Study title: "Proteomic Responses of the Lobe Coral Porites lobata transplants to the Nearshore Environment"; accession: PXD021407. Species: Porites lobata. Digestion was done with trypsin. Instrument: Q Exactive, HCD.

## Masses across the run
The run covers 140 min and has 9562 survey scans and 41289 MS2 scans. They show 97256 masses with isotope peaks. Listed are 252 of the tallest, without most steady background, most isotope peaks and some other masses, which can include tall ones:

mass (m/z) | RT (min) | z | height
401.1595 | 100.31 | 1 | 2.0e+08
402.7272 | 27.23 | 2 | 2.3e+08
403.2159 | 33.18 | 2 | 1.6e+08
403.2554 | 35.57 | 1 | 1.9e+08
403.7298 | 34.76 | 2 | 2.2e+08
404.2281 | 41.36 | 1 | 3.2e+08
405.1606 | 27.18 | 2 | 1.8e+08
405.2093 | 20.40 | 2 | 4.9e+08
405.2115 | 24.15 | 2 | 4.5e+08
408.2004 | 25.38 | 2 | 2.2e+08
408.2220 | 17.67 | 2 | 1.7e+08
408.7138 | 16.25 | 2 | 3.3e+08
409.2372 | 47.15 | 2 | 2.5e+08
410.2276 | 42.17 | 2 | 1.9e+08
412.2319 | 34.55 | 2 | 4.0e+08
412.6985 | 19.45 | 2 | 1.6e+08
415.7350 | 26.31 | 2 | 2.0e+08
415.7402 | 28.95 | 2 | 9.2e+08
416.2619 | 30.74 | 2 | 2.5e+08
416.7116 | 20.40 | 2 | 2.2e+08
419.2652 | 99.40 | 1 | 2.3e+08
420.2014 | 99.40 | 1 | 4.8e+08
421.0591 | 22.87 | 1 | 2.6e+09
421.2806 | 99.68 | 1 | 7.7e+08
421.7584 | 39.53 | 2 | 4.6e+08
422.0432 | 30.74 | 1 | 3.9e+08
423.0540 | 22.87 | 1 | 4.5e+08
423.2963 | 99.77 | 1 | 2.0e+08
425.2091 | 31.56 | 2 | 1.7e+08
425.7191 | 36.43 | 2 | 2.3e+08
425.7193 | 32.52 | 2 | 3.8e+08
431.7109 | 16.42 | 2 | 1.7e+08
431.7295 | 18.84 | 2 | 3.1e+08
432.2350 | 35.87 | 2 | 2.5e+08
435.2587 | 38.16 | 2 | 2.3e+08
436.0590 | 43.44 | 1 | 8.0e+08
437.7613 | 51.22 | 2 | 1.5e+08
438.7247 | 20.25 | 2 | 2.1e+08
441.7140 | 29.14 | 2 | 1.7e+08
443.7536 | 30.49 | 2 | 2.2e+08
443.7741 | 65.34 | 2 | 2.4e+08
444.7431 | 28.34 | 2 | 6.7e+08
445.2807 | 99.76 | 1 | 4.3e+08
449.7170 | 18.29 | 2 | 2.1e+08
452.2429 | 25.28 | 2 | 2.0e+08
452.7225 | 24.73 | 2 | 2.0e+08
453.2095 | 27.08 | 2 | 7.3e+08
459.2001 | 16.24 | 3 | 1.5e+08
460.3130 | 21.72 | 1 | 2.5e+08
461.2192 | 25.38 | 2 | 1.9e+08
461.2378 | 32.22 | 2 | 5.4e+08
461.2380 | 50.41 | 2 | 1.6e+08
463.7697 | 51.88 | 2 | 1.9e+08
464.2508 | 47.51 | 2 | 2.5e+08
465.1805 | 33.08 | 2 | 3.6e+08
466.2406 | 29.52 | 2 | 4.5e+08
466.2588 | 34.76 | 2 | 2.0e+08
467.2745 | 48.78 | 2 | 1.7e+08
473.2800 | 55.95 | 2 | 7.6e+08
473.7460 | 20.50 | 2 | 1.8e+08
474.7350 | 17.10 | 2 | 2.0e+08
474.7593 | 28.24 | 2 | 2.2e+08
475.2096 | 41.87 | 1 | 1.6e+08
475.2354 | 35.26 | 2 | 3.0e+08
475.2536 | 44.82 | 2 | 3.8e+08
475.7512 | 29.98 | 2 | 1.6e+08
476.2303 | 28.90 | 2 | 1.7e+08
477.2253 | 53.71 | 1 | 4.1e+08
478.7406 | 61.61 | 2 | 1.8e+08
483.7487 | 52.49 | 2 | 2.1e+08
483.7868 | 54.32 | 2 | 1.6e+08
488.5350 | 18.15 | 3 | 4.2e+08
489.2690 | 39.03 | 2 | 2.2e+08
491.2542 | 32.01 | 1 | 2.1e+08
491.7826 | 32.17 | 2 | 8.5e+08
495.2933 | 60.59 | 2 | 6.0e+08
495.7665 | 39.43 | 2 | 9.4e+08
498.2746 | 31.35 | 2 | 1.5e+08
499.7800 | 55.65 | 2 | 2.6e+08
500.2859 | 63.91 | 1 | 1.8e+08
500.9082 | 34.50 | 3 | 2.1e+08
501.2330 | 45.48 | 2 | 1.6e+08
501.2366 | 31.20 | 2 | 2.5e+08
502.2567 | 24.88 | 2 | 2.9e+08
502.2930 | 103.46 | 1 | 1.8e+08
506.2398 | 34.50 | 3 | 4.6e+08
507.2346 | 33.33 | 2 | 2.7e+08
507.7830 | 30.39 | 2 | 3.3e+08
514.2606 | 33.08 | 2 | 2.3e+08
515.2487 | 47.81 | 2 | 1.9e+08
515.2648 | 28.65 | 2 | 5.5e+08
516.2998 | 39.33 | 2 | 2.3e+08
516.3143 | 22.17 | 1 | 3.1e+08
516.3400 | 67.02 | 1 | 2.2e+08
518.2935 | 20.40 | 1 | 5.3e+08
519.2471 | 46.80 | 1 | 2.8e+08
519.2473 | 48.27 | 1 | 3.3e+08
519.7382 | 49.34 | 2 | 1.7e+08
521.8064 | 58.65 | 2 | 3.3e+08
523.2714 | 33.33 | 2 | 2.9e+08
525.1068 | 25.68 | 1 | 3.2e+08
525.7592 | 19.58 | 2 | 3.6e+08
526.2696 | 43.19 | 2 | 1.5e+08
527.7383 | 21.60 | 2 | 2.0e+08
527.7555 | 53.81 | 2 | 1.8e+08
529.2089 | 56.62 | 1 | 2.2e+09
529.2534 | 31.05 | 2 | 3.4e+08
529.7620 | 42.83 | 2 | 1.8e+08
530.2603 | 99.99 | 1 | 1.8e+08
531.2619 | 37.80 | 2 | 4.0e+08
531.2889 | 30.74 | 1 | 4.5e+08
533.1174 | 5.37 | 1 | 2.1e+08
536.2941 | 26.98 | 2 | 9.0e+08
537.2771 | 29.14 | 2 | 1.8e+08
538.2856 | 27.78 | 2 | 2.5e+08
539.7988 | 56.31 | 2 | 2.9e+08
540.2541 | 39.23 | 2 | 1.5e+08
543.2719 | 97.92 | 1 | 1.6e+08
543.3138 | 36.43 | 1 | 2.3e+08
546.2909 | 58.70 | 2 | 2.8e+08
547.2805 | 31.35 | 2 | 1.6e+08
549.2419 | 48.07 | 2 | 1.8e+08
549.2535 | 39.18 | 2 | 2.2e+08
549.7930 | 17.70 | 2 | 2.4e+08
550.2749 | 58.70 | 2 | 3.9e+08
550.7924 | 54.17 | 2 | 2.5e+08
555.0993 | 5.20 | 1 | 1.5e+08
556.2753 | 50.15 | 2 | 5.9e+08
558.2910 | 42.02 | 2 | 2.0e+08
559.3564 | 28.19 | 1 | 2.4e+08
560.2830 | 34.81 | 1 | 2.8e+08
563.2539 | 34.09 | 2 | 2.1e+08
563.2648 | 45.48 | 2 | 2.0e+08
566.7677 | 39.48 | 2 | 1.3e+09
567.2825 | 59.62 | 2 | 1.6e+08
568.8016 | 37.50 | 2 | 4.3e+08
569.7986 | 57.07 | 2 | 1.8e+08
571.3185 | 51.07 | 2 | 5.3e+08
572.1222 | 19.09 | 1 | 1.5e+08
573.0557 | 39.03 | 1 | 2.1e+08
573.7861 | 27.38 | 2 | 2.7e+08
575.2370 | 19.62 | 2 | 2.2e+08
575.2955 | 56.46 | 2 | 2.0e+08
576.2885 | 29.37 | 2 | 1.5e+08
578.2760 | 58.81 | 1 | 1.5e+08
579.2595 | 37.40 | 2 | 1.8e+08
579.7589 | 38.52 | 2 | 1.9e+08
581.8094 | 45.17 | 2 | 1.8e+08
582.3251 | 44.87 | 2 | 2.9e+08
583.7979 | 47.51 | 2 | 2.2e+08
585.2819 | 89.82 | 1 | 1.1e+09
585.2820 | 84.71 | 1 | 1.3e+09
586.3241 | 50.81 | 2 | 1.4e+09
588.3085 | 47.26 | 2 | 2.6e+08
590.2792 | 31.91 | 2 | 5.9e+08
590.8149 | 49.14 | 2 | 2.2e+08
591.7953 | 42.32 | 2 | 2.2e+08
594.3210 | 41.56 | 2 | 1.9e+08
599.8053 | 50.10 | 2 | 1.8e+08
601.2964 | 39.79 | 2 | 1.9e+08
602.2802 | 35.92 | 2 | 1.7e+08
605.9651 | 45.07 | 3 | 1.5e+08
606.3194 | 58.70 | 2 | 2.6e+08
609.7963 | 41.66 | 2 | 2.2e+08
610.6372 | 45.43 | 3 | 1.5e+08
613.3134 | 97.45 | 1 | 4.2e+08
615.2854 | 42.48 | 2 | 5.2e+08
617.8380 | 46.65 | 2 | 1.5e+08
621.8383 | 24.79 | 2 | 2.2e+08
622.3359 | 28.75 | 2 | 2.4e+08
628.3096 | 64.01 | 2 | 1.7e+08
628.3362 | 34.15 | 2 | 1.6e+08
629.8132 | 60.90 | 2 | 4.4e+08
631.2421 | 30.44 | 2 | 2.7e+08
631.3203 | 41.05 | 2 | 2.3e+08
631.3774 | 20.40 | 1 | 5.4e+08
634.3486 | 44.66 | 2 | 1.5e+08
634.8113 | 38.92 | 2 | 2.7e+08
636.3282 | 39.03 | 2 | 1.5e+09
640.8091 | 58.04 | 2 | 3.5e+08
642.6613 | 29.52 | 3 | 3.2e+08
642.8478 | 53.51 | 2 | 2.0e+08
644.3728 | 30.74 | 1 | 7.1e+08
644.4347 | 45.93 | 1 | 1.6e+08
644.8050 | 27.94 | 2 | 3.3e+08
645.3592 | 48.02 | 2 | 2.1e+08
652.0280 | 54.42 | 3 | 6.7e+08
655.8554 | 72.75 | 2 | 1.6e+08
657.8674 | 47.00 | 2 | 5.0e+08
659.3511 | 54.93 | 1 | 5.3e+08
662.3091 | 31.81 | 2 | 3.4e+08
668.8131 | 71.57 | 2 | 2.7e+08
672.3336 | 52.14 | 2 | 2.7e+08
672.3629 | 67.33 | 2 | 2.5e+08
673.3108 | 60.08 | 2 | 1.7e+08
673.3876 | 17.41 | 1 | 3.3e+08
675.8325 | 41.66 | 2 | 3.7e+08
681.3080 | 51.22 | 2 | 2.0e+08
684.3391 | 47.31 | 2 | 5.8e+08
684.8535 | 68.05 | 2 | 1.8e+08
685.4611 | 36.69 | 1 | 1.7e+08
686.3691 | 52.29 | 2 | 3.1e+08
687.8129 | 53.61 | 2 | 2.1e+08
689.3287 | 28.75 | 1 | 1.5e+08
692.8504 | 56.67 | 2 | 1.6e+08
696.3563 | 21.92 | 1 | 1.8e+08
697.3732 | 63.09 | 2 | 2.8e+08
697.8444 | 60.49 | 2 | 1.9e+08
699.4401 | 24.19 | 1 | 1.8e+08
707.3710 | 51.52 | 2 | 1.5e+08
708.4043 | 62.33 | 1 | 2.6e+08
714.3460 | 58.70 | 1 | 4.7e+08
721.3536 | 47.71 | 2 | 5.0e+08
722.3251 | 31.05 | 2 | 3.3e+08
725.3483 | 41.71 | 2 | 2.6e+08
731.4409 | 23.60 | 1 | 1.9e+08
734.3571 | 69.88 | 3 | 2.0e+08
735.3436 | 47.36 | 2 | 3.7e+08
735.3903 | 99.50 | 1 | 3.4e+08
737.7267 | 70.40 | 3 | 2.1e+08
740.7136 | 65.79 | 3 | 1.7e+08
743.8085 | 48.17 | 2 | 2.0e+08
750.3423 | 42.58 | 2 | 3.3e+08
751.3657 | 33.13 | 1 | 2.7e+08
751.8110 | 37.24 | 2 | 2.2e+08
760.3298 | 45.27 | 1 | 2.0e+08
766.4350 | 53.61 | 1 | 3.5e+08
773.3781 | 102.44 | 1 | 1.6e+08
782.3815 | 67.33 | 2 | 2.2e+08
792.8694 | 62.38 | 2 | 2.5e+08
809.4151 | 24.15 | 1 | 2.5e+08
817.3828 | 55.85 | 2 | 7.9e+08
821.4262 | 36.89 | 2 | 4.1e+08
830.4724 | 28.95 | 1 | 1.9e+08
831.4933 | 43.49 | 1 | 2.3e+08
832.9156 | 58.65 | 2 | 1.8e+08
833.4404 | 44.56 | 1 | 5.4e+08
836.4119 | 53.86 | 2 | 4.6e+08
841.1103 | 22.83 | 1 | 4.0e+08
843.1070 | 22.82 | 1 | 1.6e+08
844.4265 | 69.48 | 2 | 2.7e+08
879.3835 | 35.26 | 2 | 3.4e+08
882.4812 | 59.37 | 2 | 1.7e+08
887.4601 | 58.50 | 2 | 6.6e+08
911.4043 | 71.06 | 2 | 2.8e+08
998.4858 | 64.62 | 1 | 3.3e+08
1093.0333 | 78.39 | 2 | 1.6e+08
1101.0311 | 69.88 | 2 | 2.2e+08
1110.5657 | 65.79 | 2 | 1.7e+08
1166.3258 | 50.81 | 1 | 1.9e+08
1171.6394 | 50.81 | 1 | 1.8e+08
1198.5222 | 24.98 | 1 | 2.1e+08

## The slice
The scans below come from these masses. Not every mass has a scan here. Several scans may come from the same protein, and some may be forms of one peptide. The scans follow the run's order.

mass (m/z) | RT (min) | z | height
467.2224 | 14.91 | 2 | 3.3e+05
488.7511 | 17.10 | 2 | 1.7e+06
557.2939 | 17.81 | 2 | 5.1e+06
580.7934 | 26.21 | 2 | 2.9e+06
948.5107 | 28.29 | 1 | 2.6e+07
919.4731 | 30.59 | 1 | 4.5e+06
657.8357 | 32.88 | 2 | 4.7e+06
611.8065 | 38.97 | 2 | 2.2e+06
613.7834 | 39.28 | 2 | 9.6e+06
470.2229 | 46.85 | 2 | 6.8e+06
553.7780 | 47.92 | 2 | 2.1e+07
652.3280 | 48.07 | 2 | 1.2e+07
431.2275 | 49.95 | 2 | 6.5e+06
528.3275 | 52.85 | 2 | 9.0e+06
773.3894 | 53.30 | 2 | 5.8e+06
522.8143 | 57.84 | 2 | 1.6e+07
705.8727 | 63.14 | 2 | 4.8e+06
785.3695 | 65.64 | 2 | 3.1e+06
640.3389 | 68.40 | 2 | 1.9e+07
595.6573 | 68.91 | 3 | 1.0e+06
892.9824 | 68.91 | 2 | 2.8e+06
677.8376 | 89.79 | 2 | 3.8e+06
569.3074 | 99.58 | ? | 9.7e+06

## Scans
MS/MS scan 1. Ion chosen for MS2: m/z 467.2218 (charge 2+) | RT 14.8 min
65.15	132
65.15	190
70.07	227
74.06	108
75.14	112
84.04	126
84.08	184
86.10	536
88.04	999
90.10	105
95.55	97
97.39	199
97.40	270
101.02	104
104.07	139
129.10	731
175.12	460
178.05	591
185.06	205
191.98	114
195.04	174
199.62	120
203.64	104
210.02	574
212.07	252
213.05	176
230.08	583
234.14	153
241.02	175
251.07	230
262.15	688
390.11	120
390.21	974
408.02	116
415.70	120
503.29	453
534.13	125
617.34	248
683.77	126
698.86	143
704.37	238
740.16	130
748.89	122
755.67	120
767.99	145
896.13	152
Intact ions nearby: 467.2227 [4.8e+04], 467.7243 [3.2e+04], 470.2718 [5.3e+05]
Leading candidate: DNSNLQSR - fairly confident, 95%
From: Fumarylacetoacetase (PLOB_00026207, A0ABN8NUT5)
Peak identities: {"immonium Q-NH3": 84.04, "immonium L/I": 86.10, "a1": 88.04, "y1": 175.12, "b2-H2O": 212.07, "b2-NH3": 213.05, "b2": 230.08, "y2": 262.15, "y3": 390.21, "y4": 503.29, "y5": 617.34, "y6": 704.37}

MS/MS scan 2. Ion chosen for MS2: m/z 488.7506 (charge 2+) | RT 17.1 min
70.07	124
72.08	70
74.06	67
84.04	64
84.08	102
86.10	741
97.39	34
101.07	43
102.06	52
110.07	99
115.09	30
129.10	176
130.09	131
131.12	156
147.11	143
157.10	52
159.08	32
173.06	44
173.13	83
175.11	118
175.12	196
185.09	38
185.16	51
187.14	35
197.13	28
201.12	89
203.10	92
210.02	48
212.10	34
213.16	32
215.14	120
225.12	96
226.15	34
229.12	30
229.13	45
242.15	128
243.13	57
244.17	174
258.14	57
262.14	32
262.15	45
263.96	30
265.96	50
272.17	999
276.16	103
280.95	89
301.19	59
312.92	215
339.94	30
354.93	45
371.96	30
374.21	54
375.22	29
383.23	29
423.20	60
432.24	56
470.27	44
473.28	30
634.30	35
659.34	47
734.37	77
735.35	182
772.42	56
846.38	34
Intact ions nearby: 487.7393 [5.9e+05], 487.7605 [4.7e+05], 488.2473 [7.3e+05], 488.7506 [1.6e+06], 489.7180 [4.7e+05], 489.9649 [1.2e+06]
Leading candidate: LQTSDTSPK - fairly confident, 85%
From: UBA-like domain-containing protein (PLOB_00010224, A0ABN8QSE6)
Peak identities: {"immonium P": 70.07, "immonium T": 74.06, "immonium Q-NH3": 84.04, "immonium K-NH3": 84.08, "immonium L/I": 86.10, "immonium Q": 101.07, "y1-H2O": 129.10, "y1-NH3": 130.09, "y1": 147.11, "b2-NH3": 225.12, "y2-H2O": 226.15, "b2": 242.15, "y2": 244.17, "y8-H2O++": 423.20, "y4": 432.24, "y6": 634.30, "y7": 735.35, "y8-NH3": 846.38}

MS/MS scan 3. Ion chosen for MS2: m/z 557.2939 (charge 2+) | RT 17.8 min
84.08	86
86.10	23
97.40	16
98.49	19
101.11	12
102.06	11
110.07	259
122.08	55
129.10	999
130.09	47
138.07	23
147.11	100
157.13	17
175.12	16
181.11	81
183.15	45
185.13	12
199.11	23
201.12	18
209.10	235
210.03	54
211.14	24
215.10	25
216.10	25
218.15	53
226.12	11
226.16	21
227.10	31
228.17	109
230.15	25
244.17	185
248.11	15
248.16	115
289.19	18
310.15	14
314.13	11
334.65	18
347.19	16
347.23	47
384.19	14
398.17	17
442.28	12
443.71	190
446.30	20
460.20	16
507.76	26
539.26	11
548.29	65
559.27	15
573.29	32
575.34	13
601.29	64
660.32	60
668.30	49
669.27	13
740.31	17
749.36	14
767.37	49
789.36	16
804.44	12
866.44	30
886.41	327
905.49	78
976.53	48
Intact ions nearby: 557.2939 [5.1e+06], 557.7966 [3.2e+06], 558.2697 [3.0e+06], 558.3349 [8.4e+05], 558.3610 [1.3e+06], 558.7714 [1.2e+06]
Leading candidate: VKPESPEEAK - confident, 99%
From: Acetyl-CoA hydrolase (PLOB_00008809, A0ABN8QP81)
Peak identities: {"immonium K-NH3": 84.08, "immonium K": 101.11, "immonium E": 102.06, "y1-H2O": 129.10, "y1-NH3": 130.09, "y1": 147.11, "y2-NH3": 201.12, "b2-NH3": 211.14, "y2": 218.15, "b2": 228.17, "internal-PES": 314.13, "y3": 347.19, "y8++": 443.71, "y9++": 507.76, "p-H2O++": 548.29, "y5": 573.29, "y6": 660.32, "internal-PESPEE": 669.27, "y7": 789.36, "y8": 886.41}

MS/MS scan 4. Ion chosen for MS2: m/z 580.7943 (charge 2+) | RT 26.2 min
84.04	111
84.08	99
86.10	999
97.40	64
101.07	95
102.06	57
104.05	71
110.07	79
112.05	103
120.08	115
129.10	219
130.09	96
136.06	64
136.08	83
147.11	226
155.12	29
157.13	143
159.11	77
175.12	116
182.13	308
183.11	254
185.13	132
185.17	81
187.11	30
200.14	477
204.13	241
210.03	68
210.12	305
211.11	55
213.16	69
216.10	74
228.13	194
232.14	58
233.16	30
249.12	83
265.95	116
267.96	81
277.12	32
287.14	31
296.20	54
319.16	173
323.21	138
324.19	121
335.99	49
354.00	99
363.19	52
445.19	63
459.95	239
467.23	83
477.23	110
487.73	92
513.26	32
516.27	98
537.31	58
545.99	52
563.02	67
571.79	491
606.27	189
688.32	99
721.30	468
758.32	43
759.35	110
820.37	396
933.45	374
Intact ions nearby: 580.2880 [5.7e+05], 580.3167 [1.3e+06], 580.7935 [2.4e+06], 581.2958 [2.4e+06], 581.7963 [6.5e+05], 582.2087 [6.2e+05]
Leading candidate: QVIVDENSEK - confident, 99%
From: Acetyltransferase component of pyruvate dehydrogenase complex (PLOB_00002052, A0ABN8Q5H4)
Peak identities: {"immonium E-H2O": 84.04, "immonium K-NH3": 84.08, "immonium L/I": 86.10, "a1": 101.07, "immonium E": 102.06, "y1-H2O": 129.10, "y1-NH3": 130.09, "y1": 147.11, "internal-VI-CO": 185.17, "a2": 200.14, "b2-H2O": 210.12, "b2-NH3": 211.11, "internal-VI": 213.16, "b2": 228.13, "b3-H2O": 323.21, "b3-NH3": 324.19, "y3": 363.19, "y8++": 467.23, "y4": 477.23, "b5-H2O": 537.31, "p-H2O++": 571.79, "y5": 606.27, "y6": 721.30, "y7": 820.37, "y8": 933.45}

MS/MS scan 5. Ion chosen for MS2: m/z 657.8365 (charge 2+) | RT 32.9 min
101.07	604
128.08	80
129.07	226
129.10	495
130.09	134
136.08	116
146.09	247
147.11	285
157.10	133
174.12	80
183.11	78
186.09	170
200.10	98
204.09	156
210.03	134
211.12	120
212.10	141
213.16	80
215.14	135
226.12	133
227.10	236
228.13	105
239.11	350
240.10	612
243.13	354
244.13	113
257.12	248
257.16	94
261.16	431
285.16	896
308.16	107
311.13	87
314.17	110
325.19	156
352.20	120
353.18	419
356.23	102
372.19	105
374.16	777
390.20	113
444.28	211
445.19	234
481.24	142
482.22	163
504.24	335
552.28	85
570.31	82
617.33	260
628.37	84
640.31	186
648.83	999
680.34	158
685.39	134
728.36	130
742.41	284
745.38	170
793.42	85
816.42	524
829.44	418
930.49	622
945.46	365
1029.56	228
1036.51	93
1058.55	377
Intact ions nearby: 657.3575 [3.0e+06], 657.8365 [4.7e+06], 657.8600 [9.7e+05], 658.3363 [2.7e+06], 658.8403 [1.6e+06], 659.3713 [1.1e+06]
Leading candidate: QQLEAQLNENK - confident, 99%
From: Prefoldin subunit 6 (PLOB_00000677, A0ABN8N4A9)
Peak identities: {"a1": 101.07, "y1-H2O": 129.10, "y1-NH3": 130.09, "y1": 147.11, "internal-AQ": 200.10, "internal-LE-CO": 215.14, "internal-LN": 228.13, "b2-H2O": 239.11, "b2-NH3": 240.10, "internal-LE": 243.13, "y2-NH3": 244.13, "b2": 257.12, "y2": 261.16, "internal-LEA": 314.17, "b3-H2O": 352.20, "b3-NH3": 353.18, "y3-H2O": 372.19, "y3": 390.20, "b4-H2O": 481.24, "b4-NH3": 482.22, "y4": 504.24, "b5-H2O": 552.28, "y5": 617.33, "p-H2O++": 648.83, "b6-H2O": 680.34, "y6-NH3": 728.36, "y6": 745.38, "b7-H2O": 793.42, "y7": 816.42, "y8": 945.46, "b9-H2O": 1036.51, "y9": 1058.55}
Further peaks fit a co-eluting peptide: VGQVTSGGPSPSLK (2+), giving b2 157.10, b3 285.16, y4 444.28, y6 628.37, y7 685.39, y8 742.41, y9 829.44, y10 930.49, y11 1029.56

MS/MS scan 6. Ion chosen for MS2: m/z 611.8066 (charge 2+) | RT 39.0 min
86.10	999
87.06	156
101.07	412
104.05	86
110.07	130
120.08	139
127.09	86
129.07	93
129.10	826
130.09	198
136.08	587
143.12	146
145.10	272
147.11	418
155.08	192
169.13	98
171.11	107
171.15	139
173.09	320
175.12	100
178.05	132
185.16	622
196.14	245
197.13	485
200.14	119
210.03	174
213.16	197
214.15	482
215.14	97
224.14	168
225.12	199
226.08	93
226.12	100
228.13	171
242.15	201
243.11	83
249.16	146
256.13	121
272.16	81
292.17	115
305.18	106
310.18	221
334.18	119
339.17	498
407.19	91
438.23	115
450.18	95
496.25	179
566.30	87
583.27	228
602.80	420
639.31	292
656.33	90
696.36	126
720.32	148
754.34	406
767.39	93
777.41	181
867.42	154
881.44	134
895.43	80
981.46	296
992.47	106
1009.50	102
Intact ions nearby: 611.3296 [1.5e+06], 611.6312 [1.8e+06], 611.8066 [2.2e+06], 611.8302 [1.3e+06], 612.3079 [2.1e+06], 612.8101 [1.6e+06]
Leading candidate: QLNLDSNGAYK - confident, 99%
From: Acetyltransferase component of pyruvate dehydrogenase complex (PLOB_00002052, A0ABN8Q5H4)
Peak identities: {"immonium L/I": 86.10, "immonium N": 87.06, "a1": 101.07, "internal-GA": 129.07, "y1-H2O": 129.10, "y1-NH3": 130.09, "immonium Y": 136.08, "y1": 147.11, "internal-LN-CO": 200.14, "a2": 214.15, "b2-H2O": 224.14, "b2-NH3": 225.12, "internal-LN": 228.13, "b2": 242.15, "internal-NGA": 243.11, "y2-H2O": 292.17, "y2": 310.18, "b3-NH3": 339.17, "y4": 438.23, "b5-H2O": 566.30, "p-H2O++": 602.80, "y6": 639.31, "y7": 754.34, "y8": 867.42, "b9-H2O": 895.43, "y9": 981.46}

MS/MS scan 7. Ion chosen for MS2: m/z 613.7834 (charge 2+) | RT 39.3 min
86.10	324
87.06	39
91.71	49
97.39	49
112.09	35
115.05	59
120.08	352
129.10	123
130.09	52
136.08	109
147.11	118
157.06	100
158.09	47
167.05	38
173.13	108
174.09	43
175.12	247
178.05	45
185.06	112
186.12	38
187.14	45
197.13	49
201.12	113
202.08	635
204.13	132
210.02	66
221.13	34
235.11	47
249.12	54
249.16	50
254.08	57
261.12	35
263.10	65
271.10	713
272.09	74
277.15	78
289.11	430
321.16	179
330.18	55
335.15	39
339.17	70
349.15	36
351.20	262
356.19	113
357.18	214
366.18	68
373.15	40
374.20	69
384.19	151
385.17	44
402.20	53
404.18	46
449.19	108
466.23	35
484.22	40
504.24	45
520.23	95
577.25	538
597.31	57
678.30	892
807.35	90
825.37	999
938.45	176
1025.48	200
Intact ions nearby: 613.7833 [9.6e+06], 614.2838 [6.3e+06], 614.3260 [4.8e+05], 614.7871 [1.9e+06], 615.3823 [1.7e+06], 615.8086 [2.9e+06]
Leading candidate: SNSLFTGANC(+57.02)R - confident, 99%
From: Acetyl-CoA hydrolase (PLOB_00008809, A0ABN8QP81)
Peak identities: {"immonium L/I": 86.10, "immonium N": 87.06, "immonium R-NH3": 112.09, "immonium F": 120.08, "y1-NH3": 158.09, "internal-SL-CO": 173.13, "a2": 174.09, "y1": 175.12, "b2-NH3": 185.06, "internal-SL": 201.12, "b2": 202.08, "internal-FT-CO": 221.13, "internal-FT": 249.12, "a3": 261.12, "b3-H2O": 271.10, "b3-NH3": 272.09, "b3": 289.11, "y2": 335.15, "a4": 374.20, "b4-H2O": 384.19, "b4-NH3": 385.17, "b4": 402.20, "y7-H2O++": 404.18, "y3": 449.19, "y9-H2O++": 504.24, "y4": 520.23, "y5": 577.25, "y6": 678.30, "y7-H2O": 807.35, "y7": 825.37, "y8": 938.45, "y9": 1025.48}

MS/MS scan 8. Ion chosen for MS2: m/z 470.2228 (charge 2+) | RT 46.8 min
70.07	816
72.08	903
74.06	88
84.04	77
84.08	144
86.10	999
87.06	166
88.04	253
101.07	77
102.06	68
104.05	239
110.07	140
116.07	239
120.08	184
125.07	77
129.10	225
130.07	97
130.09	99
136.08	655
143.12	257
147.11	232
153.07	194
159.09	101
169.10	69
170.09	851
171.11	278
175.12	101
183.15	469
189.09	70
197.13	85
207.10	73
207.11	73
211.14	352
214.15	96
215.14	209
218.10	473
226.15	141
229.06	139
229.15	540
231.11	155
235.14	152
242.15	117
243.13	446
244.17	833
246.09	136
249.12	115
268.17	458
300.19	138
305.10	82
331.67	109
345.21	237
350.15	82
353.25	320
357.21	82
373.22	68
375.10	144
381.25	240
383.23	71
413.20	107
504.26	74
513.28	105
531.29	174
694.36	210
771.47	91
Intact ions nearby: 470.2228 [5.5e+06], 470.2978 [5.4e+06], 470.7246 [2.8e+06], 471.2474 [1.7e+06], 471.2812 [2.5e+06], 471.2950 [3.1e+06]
Leading candidate: NMYWTPK - confident, 99%
From: Fumarylacetoacetase (PLOB_00026207, A0ABN8NUT5)
Peak identities: {"immonium P": 70.07, "immonium T": 74.06, "immonium K-NH3": 84.08, "a1": 87.06, "immonium M": 104.05, "y1-H2O": 129.10, "y1-NH3": 130.09, "immonium Y": 136.08, "y1": 147.11, "immonium W": 159.09, "a2": 218.10, "y2-H2O": 226.15, "b2-NH3": 229.06, "y2": 244.17, "b2": 246.09, "y3": 345.21, "y6++": 413.20, "y4-H2O": 513.28, "y4": 531.29, "y5": 694.36}

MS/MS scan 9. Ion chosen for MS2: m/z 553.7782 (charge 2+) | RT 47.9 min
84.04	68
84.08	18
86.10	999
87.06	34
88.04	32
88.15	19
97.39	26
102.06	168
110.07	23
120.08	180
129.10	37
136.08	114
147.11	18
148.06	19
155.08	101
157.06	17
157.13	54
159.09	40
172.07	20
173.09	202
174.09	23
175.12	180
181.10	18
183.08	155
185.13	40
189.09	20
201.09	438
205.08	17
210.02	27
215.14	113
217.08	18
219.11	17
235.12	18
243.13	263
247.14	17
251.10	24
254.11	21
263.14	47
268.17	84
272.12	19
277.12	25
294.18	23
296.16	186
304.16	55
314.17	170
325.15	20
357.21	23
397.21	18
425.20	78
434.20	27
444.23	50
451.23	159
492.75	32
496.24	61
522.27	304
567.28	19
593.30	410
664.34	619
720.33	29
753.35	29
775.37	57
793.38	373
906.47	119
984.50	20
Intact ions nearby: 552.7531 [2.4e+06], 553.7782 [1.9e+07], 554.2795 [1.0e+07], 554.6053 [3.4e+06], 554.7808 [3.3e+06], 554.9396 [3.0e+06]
Leading candidate: EALEAAAFER - confident, 99%
From: Acetyl-CoA hydrolase (PLOB_00008809, A0ABN8QP81)
Peak identities: {"immonium E-H2O": 84.04, "immonium L/I": 86.10, "a1": 102.06, "immonium F": 120.08, "internal-AL-CO": 157.13, "a2": 173.09, "y1": 175.12, "b2-H2O": 183.08, "internal-AL": 185.13, "b2": 201.09, "internal-LE-CO": 215.14, "internal-AF": 219.11, "internal-LE": 243.13, "internal-EAA-H2O": 254.11, "internal-EAA": 272.12, "internal-FE": 277.12, "b3-H2O": 296.16, "y2": 304.16, "b3": 314.17, "b4-H2O": 425.20, "y3-NH3": 434.20, "y3": 451.23, "b5-H2O": 496.24, "y4": 522.27, "b6-H2O": 567.28, "y5": 593.30, "y6": 664.34, "y7-H2O": 775.37, "y7": 793.38, "y8": 906.47}

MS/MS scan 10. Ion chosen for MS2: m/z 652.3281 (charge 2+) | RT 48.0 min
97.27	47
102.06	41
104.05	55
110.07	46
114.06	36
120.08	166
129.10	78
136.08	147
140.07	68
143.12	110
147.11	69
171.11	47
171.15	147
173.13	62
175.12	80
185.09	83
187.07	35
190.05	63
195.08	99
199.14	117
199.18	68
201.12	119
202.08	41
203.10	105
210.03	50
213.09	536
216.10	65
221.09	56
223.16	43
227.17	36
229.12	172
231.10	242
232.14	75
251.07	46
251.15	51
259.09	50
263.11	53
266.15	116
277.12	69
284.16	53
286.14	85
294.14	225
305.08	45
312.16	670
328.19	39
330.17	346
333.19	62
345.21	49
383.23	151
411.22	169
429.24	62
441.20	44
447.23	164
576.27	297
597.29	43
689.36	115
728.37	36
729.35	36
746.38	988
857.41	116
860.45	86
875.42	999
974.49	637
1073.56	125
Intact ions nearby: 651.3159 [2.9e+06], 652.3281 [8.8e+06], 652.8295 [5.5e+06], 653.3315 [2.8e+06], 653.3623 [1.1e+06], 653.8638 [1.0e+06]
Leading candidate: ETVVEGLENTGR - confident, 99%
From: 15-oxoprostaglandin 13-reductase (PLOB_00006242, A0ABN8QK76)
Peak identities: {"a1": 102.06, "internal-GL-CO": 143.12, "internal-GL": 171.11, "internal-VV-CO": 171.15, "internal-TV-CO": 173.13, "y1": 175.12, "internal-EG": 187.07, "internal-VV": 199.14, "internal-TV": 201.12, "a2": 203.10, "b2-H2O": 213.09, "internal-NT": 216.10, "internal-VE": 229.12, "b2": 231.10, "y2": 232.14, "internal-VEG": 286.14, "b3-H2O": 312.16, "internal-VVE": 328.19, "b3": 330.17, "y3": 333.19, "b4-H2O": 411.22, "b4": 429.24, "y4": 447.23, "y5": 576.27, "b6-H2O": 597.29, "y6": 689.36, "y7-NH3": 729.35, "y7": 746.38, "y8-H2O": 857.41, "y8": 875.42, "y9": 974.49, "y10": 1073.56}

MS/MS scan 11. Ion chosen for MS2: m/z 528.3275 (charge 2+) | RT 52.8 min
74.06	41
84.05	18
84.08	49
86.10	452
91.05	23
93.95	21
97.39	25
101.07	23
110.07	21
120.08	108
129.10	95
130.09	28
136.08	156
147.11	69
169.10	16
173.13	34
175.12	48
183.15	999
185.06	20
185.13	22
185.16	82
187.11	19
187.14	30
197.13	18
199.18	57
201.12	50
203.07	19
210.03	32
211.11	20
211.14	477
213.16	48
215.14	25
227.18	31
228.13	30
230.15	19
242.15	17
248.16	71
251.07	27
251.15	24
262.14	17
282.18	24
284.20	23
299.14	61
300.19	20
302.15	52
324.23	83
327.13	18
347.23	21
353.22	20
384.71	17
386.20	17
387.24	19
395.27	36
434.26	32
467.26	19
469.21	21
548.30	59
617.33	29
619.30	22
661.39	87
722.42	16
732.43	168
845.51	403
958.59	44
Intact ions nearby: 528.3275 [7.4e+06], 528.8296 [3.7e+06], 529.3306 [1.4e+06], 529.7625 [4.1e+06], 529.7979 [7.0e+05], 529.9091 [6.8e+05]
Leading candidate: PILALNSVTK - confident, 99%
From: Acetyl-CoA hydrolase (PLOB_00008809, A0ABN8QP81)
Peak identities: {"immonium T": 74.06, "immonium K-NH3": 84.08, "immonium L/I": 86.10, "y1-H2O": 129.10, "y1-NH3": 130.09, "y1": 147.11, "internal-SV-H2O": 169.10, "internal-VT-CO": 173.13, "a2": 183.15, "internal-LA": 185.13, "internal-SV": 187.11, "internal-IL-CO": 199.18, "internal-VT": 201.12, "b2": 211.14, "internal-IL": 227.18, "internal-LN": 228.13, "y2-H2O": 230.15, "y2": 248.16, "b3": 324.23, "y3": 347.23, "internal-ALNS": 386.20, "b4": 395.27, "y4": 434.26, "y5": 548.30, "y6": 661.39, "y7": 732.43, "y8": 845.51, "y9": 958.59}

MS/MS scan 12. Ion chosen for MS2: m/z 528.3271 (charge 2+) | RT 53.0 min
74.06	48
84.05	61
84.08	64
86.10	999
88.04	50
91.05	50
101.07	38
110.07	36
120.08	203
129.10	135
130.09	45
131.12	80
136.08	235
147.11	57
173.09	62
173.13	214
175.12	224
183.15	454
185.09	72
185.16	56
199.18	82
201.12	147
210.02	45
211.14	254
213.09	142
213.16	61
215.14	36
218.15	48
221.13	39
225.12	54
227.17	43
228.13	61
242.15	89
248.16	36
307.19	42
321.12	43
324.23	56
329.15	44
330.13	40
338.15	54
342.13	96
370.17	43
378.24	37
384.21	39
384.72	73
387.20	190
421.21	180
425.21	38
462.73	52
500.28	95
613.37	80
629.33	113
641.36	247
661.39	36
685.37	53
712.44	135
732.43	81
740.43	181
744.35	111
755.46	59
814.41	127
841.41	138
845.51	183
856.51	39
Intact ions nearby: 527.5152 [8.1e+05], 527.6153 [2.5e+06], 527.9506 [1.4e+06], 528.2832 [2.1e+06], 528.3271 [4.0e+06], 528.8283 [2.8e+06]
Same precursor as scan 11 and at about the same time. Shared peaks include that scan's b2, b3, y1, y2, y6, y7 and y8.
Leading candidate: PILALNSVTK - leaning, 75%
From: Acetyl-CoA hydrolase (PLOB_00008809, A0ABN8QP81), if the peptide is right
Peak identities: {"immonium T": 74.06, "immonium K-NH3": 84.08, "immonium L/I": 86.10, "y1-H2O": 129.10, "y1-NH3": 130.09, "y1": 147.11, "a2": 183.15, "b2": 211.14, "y2": 248.16, "b3": 324.23, "y6": 661.39, "y7": 732.43, "y8": 845.51}

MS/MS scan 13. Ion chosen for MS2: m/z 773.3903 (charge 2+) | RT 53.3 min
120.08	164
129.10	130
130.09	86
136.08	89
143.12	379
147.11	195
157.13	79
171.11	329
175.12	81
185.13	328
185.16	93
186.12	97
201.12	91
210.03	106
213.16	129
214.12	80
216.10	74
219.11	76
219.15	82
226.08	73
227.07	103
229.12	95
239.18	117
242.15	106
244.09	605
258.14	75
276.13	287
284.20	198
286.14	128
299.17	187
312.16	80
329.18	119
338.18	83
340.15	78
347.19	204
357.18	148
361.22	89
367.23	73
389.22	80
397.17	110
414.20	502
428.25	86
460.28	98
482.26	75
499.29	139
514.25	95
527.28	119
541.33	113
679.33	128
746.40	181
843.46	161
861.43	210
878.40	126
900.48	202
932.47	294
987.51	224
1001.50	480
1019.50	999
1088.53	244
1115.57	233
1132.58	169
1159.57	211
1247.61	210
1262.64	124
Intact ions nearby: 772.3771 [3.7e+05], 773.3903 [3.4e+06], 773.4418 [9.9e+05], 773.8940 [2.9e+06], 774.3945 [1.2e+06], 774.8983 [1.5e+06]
Leading candidate: GLQDISADTNALAEK - confident, 99%
From: Acetyltransferase component of pyruvate dehydrogenase complex (PLOB_00002052, A0ABN8Q5H4)
Peak identities: {"y1-H2O": 129.10, "y1-NH3": 130.09, "a2": 143.12, "y1": 147.11, "internal-AL-CO": 157.13, "b2": 171.11, "internal-AL": 185.13, "internal-IS": 201.12, "internal-TN": 216.10, "internal-DI": 229.12, "internal-LQ": 242.15, "internal-QD": 244.09, "y2-H2O": 258.14, "b3": 299.17, "y3-H2O": 329.18, "y3": 347.19, "internal-LQD": 357.18, "b4-NH3": 397.17, "b4": 414.20, "y4": 460.28, "a5": 499.29, "b5": 527.28, "y13-H2O++": 679.33, "y7": 746.40, "y8": 861.43, "y9": 932.47, "y10": 1019.50, "y11": 1132.58, "y12": 1247.61}

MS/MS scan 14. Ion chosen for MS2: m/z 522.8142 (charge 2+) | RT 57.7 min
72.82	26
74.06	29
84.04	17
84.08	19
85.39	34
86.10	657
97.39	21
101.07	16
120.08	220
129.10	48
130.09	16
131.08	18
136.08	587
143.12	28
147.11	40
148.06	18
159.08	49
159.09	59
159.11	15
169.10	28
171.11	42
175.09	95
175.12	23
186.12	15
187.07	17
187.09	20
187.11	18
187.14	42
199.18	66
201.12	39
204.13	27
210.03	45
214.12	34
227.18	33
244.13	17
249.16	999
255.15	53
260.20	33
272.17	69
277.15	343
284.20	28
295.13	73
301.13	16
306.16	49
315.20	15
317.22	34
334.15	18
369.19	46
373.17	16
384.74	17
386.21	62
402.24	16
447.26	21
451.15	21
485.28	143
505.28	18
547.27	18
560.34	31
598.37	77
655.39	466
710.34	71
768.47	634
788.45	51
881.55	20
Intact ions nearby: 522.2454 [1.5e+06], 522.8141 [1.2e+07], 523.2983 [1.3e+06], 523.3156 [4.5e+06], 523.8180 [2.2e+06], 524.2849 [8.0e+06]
Leading candidate: YIIGLVNPR - confident, 99%
From: Acetyl-CoA hydrolase (PLOB_00008809, A0ABN8QP81)
Peak identities: {"immonium L/I": 86.10, "immonium Y": 136.08, "internal-IG-CO": 143.12, "internal-IG": 171.11, "y1": 175.12, "internal-VN-CO": 186.12, "internal-II-CO": 199.18, "internal-VN": 214.12, "internal-II": 227.18, "a2": 249.16, "y2-NH3": 255.15, "y2": 272.17, "b2": 277.15, "internal-IIG": 284.20, "y3-NH3": 369.19, "y7++": 384.74, "y3": 386.21, "b4": 447.26, "y4": 485.28, "b5": 560.34, "y5": 598.37, "y6": 655.39, "y7": 768.47, "y8": 881.55}

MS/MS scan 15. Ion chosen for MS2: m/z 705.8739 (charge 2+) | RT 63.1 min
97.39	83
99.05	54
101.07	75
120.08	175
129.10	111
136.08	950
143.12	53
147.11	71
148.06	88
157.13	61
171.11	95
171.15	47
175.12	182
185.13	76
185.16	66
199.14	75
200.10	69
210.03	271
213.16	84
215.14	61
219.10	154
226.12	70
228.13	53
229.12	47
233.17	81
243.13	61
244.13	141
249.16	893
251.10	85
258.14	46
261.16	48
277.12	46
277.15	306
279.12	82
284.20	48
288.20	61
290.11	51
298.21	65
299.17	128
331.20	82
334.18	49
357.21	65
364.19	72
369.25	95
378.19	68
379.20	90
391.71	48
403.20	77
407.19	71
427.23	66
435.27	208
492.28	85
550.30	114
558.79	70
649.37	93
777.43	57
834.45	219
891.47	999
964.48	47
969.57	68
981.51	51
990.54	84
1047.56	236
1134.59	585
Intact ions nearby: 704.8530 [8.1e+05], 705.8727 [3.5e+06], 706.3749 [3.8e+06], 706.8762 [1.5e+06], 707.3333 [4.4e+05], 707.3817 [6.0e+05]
Leading candidate: LYSGVGGQVDFLR - confident, 99%
From: Acetyl-CoA hydrolase (PLOB_00008809, A0ABN8QP81)
Peak identities: {"immonium Q": 101.07, "immonium F": 120.08, "immonium Y": 136.08, "y1": 175.12, "internal-SGV-H2O": 226.12, "internal-QV": 228.13, "internal-FL-CO": 233.17, "internal-SGV": 244.13, "a2": 249.16, "internal-YS": 251.10, "internal-FL": 261.16, "b2": 277.15, "y2": 288.20, "b3": 364.19, "b4-H2O": 403.20, "internal-YSGV": 407.19, "y3": 435.27, "y4": 550.30, "y11-H2O++": 558.79, "y5": 649.37, "y6": 777.43, "y7": 834.45, "y8": 891.47, "y9": 990.54, "y10": 1047.56, "y11": 1134.59}

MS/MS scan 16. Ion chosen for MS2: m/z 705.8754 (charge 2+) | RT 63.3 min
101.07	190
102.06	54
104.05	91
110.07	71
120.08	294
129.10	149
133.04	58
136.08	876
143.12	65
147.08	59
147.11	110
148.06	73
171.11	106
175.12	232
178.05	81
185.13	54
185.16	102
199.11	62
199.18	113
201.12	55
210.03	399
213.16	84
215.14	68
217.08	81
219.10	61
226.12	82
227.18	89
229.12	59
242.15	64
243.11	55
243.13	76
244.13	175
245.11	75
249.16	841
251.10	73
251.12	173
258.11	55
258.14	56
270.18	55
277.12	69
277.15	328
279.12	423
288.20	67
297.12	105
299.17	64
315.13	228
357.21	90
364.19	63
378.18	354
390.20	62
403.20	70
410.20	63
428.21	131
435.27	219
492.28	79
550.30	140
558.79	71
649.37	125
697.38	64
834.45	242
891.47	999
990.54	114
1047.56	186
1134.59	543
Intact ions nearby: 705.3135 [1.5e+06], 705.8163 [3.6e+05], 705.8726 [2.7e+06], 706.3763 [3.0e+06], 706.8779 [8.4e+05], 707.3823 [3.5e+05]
Same precursor as scan 15 and at about the same time. The peaks in common include that scan's y3, y4, y5, y7, y8, y9, y10 and y11.
Leading candidate: LYSGVGGQVDFLR - confident, 99%
From: Acetyl-CoA hydrolase (PLOB_00008809, A0ABN8QP81)
Peak identities: {"immonium Q": 101.07, "immonium F": 120.08, "immonium Y": 136.08, "y1": 175.12, "internal-SGV-H2O": 226.12, "internal-GGQ": 243.11, "internal-SGV": 244.13, "a2": 249.16, "internal-YS": 251.10, "b2": 277.15, "y2": 288.20, "b3": 364.19, "b4-H2O": 403.20, "y3": 435.27, "y4": 550.30, "y11-H2O++": 558.79, "y5": 649.37, "y7": 834.45, "y8": 891.47, "y9": 990.54, "y10": 1047.56, "y11": 1134.59}

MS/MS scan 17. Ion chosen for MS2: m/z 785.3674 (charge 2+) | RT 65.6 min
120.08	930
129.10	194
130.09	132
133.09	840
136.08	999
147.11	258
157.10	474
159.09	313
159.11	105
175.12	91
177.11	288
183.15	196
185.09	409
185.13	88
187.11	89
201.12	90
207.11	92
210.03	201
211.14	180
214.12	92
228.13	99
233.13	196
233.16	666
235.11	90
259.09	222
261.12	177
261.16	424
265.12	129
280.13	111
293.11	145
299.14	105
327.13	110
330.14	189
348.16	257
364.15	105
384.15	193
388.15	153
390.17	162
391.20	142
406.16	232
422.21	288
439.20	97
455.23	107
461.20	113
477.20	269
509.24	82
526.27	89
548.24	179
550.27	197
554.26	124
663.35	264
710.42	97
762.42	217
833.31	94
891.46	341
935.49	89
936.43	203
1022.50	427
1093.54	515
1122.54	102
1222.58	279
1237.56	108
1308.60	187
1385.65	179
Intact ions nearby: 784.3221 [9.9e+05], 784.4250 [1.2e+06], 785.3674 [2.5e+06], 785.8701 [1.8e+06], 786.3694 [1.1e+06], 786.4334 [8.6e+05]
Leading candidate: SPYEAMEVIQSGMK - confident, 99%
From: Acetyl-CoA hydrolase (PLOB_00008809, A0ABN8QP81)
Peak identities: {"y1-H2O": 129.10, "y1-NH3": 130.09, "immonium Y": 136.08, "y1": 147.11, "a2": 157.10, "b2": 185.09, "y2-NH3": 261.12, "internal-YE-CO": 265.12, "internal-YE": 293.11, "b3-H2O": 330.14, "b3": 348.16, "internal-YEA": 364.15, "internal-PYE": 390.17, "y4": 422.21, "internal-PYEA": 461.20, "b4": 477.20, "b5": 548.24, "y5": 550.27, "y6": 663.35, "y7": 762.42, "y8": 891.46, "y9": 1022.50, "y10": 1093.54, "y11": 1222.58, "y12": 1385.65}
Further peaks fit a co-eluting peptide: LFADSVDDMDLTVK (2+), giving b2 261.16, y8 936.43, y10 1122.54, y11 1237.56, y12 1308.60

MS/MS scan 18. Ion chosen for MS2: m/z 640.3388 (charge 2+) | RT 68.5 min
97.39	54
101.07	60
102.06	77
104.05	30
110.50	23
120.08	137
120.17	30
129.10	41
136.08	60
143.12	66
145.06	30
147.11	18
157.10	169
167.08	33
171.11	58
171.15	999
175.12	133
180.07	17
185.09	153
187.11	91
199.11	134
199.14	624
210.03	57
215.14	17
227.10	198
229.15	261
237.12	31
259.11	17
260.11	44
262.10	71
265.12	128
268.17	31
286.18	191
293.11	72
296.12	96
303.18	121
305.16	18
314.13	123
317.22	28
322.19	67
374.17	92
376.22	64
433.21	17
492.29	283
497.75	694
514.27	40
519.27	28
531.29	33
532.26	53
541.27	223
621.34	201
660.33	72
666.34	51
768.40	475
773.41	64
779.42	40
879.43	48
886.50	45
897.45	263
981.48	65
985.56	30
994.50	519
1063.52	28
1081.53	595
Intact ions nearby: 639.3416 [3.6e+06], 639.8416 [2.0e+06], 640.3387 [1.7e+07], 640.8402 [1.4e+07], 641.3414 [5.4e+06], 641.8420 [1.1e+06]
Leading candidate: VVSPEFEGIFR - confident, 99%
From: Acetyl-CoA hydrolase (PLOB_00008809, A0ABN8QP81)
Peak identities: {"immonium E": 102.06, "immonium F": 120.08, "internal-GI-CO": 143.12, "internal-SP-CO": 157.10, "internal-SP-H2O": 167.08, "internal-GI": 171.11, "a2": 171.15, "y1": 175.12, "internal-SP": 185.09, "internal-VS": 187.11, "internal-PE-CO": 199.11, "b2": 199.14, "internal-PE": 227.10, "b3-H2O": 268.17, "b3": 286.18, "internal-SPE-H2O": 296.12, "y2-NH3": 305.16, "internal-SPE": 314.13, "y2": 322.19, "internal-PEF": 374.17, "y4": 492.29, "y8++": 497.75, "y9-H2O++": 532.26, "y9++": 541.27, "y5": 621.34, "y6": 768.40, "y7-H2O": 879.43, "y7": 897.45, "y8": 994.50, "y9-H2O": 1063.52, "y9": 1081.53}
Further peaks fit a co-eluting peptide: EYVLLELDQR (2+), giving b2 293.11, y2 303.18, y4 531.29, y5 660.33, y6 773.41, y7 886.50, y8 985.56

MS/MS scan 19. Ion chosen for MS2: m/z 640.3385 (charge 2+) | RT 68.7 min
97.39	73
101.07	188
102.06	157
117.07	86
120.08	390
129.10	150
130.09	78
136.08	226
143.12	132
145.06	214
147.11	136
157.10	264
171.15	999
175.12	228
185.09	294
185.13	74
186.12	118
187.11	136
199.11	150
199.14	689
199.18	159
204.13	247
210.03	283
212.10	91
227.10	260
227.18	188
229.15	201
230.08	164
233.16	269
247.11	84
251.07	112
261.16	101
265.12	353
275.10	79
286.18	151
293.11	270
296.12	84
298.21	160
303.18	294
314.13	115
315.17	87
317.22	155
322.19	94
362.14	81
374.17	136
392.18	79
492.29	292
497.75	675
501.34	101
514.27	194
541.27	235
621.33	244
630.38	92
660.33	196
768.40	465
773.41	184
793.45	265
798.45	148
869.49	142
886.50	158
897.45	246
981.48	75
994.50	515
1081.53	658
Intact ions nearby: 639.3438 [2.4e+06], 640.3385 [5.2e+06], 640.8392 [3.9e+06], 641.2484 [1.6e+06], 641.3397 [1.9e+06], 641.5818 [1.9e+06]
Same precursor as scan 18 and at about the same time. The peaks in common include that scan's y4, y5, y6, y7, y8, y8++, y9 and y9++.
Leading candidate: VVSPEFEGIFR - confident, 99%
From: Acetyl-CoA hydrolase (PLOB_00008809, A0ABN8QP81)
Peak identities: {"immonium E": 102.06, "immonium F": 120.08, "internal-SP-CO": 157.10, "a2": 171.15, "y1": 175.12, "internal-SP": 185.09, "internal-VS": 187.11, "internal-PE-CO": 199.11, "b2": 199.14, "internal-PE": 227.10, "internal-IF-CO": 233.16, "internal-IF": 261.16, "b3": 286.18, "internal-SPE-H2O": 296.12, "internal-SPE": 314.13, "y2": 322.19, "internal-PEF": 374.17, "y4": 492.29, "y8++": 497.75, "y9++": 541.27, "y5": 621.33, "y6": 768.40, "y7": 897.45, "y8": 994.50, "y9": 1081.53}
Further peaks fit a co-eluting peptide: EYVLLELDQR (2+), giving b2 293.11, y2 303.18, b3 392.18, y5 660.33, y6 773.41, y7 886.50

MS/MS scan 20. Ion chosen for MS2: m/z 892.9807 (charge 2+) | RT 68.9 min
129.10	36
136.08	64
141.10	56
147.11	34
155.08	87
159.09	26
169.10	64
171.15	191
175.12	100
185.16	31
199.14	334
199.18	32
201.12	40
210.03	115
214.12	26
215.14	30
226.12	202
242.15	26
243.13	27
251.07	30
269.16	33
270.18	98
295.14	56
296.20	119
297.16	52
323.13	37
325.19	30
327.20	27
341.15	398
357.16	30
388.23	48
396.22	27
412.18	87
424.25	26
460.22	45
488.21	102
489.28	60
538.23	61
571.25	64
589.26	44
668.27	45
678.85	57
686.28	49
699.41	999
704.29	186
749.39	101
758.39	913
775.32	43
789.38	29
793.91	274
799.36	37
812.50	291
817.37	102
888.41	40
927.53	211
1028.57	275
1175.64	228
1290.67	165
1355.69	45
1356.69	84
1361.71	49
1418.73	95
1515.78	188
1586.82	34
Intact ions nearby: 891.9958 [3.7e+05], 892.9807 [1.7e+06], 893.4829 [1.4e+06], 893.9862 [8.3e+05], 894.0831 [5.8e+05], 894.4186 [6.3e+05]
Leading candidate: VVAPGADFTDIPLTNVR - confident, 99%
From: Acetyltransferase component of pyruvate dehydrogenase complex (PLOB_00002052, A0ABN8Q5H4)
Peak identities: {"internal-AP-CO": 141.10, "internal-PG": 155.08, "internal-AP": 169.10, "a2": 171.15, "y1": 175.12, "b2": 199.14, "internal-NV": 214.12, "internal-LT": 215.14, "internal-APG": 226.12, "b3": 270.18, "internal-APGA": 297.16, "internal-VAPG": 325.19, "internal-PGAD": 341.15, "y3": 388.23, "b5": 424.25, "internal-PGADF": 488.21, "y4": 489.28, "internal-PGADFT": 589.26, "y6": 699.41, "y14-H2O++": 749.39, "y14++": 758.39, "y15++": 793.91, "y7": 812.50, "y8": 927.53, "y9": 1028.57, "y10": 1175.64, "y11": 1290.67, "y12": 1361.71, "y13": 1418.73, "y14": 1515.78, "y15": 1586.82}

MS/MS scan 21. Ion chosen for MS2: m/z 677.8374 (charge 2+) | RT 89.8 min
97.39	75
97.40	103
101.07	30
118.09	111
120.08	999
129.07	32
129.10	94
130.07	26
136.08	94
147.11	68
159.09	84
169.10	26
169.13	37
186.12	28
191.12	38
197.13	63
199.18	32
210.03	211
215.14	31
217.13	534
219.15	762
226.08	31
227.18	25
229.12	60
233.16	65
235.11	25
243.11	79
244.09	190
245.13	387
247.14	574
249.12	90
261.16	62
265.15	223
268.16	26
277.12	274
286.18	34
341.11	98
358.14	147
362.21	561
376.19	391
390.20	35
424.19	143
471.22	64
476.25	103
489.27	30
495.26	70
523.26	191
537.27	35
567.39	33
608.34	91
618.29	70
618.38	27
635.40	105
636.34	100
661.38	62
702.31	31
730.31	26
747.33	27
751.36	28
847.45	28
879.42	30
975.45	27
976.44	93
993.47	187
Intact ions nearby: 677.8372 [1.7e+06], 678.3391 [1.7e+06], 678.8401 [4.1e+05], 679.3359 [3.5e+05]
Leading candidate: VFEFIDQNPFV - confident, 99%
From: Acetyl-CoA hydrolase (PLOB_00008809, A0ABN8QP81)
Peak identities: {"immonium Q": 101.07, "y1": 118.09, "immonium F": 120.08, "internal-PF-CO": 217.13, "a2": 219.15, "internal-ID": 229.12, "internal-FI-CO": 233.16, "internal-QN": 243.11, "internal-DQ": 244.09, "internal-PF": 245.13, "b2": 247.14, "internal-FE-CO": 249.12, "internal-FI": 261.16, "y2": 265.15, "internal-FE": 277.12, "internal-DQN": 358.14, "y3": 362.21, "b3": 376.19, "internal-EFI": 390.20, "internal-FEF": 424.19, "internal-IDQN": 471.22, "y4": 476.25, "a4": 495.26, "b4": 523.26, "internal-FEFI": 537.27, "a5": 608.34, "b5": 636.34, "y6-NH3": 702.31, "b6": 751.36, "b7": 879.42, "b8-H2O": 975.45, "b8-NH3": 976.44, "b8": 993.47}

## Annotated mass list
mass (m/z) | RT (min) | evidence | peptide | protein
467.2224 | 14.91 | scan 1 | DNSNLQSR | Fumarylacetoacetase (A0ABN8NUT5)
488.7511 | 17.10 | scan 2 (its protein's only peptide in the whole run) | LQTSDTSPK | UBA-like domain-containing protein (A0ABN8QSE6) (rests on one peptide)
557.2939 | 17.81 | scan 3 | VKPESPEEAK | Acetyl-CoA hydrolase (A0ABN8QP81)
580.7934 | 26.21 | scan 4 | QVIVDENSEK | Acetyltransferase component of pyruvate dehydrogenase complex (A0ABN8Q5H4)
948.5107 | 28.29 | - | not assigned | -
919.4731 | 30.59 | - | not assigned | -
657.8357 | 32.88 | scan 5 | QQLEAQLNENK | Prefoldin subunit 6 (A0ABN8N4A9)
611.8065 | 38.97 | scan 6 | QLNLDSNGAYK | Acetyltransferase component of pyruvate dehydrogenase complex (A0ABN8Q5H4)
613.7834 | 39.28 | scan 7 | SNSLFTGANC(+57.02)R | Acetyl-CoA hydrolase (A0ABN8QP81)
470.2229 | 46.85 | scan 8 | NMYWTPK | Fumarylacetoacetase (A0ABN8NUT5)
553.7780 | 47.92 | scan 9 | EALEAAAFER | Acetyl-CoA hydrolase (A0ABN8QP81)
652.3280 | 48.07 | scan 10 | ETVVEGLENTGR | 15-oxoprostaglandin 13-reductase (A0ABN8QK76)
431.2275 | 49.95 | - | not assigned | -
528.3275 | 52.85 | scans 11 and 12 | PILALNSVTK | Acetyl-CoA hydrolase (A0ABN8QP81)
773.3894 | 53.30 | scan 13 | GLQDISADTNALAEK | Acetyltransferase component of pyruvate dehydrogenase complex (A0ABN8Q5H4)
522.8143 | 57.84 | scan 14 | YIIGLVNPR | Acetyl-CoA hydrolase (A0ABN8QP81)
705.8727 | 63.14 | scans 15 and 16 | LYSGVGGQVDFLR | Acetyl-CoA hydrolase (A0ABN8QP81)
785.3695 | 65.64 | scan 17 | SPYEAMEVIQSGMK | Acetyl-CoA hydrolase (A0ABN8QP81)
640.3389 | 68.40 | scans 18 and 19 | VVSPEFEGIFR | Acetyl-CoA hydrolase (A0ABN8QP81)
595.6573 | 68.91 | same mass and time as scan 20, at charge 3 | VVAPGADFTDIPLTNVR | Acetyltransferase component of pyruvate dehydrogenase complex (A0ABN8Q5H4)
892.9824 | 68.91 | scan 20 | VVAPGADFTDIPLTNVR | Acetyltransferase component of pyruvate dehydrogenase complex (A0ABN8Q5H4)
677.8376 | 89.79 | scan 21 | VFEFIDQNPFV | Acetyl-CoA hydrolase (A0ABN8QP81)
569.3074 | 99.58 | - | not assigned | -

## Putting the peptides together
- Scans 1 and 8: 2 peptides of Fumarylacetoacetase (PLOB_00026207, A0ABN8NUT5). These scans cover residues 98-105 and 321-327 of its 419 residues.
- Scans 3, 7, 9, 11, 14, 15, 16, 17, 18, 19 and 21: 9 peptides of Acetyl-CoA hydrolase (PLOB_00008809, A0ABN8QP81). These scans cover residues 66-79, 121-142, 205-213, 243-252, 332-342, 386-398, 410-419 and 476-485 of its 493 residues. Scan 12 may belong here too.
- Scans 4, 6, 13 and 20: 4 peptides of Acetyltransferase component of pyruvate dehydrogenase complex (PLOB_00002052, A0ABN8Q5H4). These scans cover residues 266-282, 316-326, 386-400 and 449-458 of its 501 residues.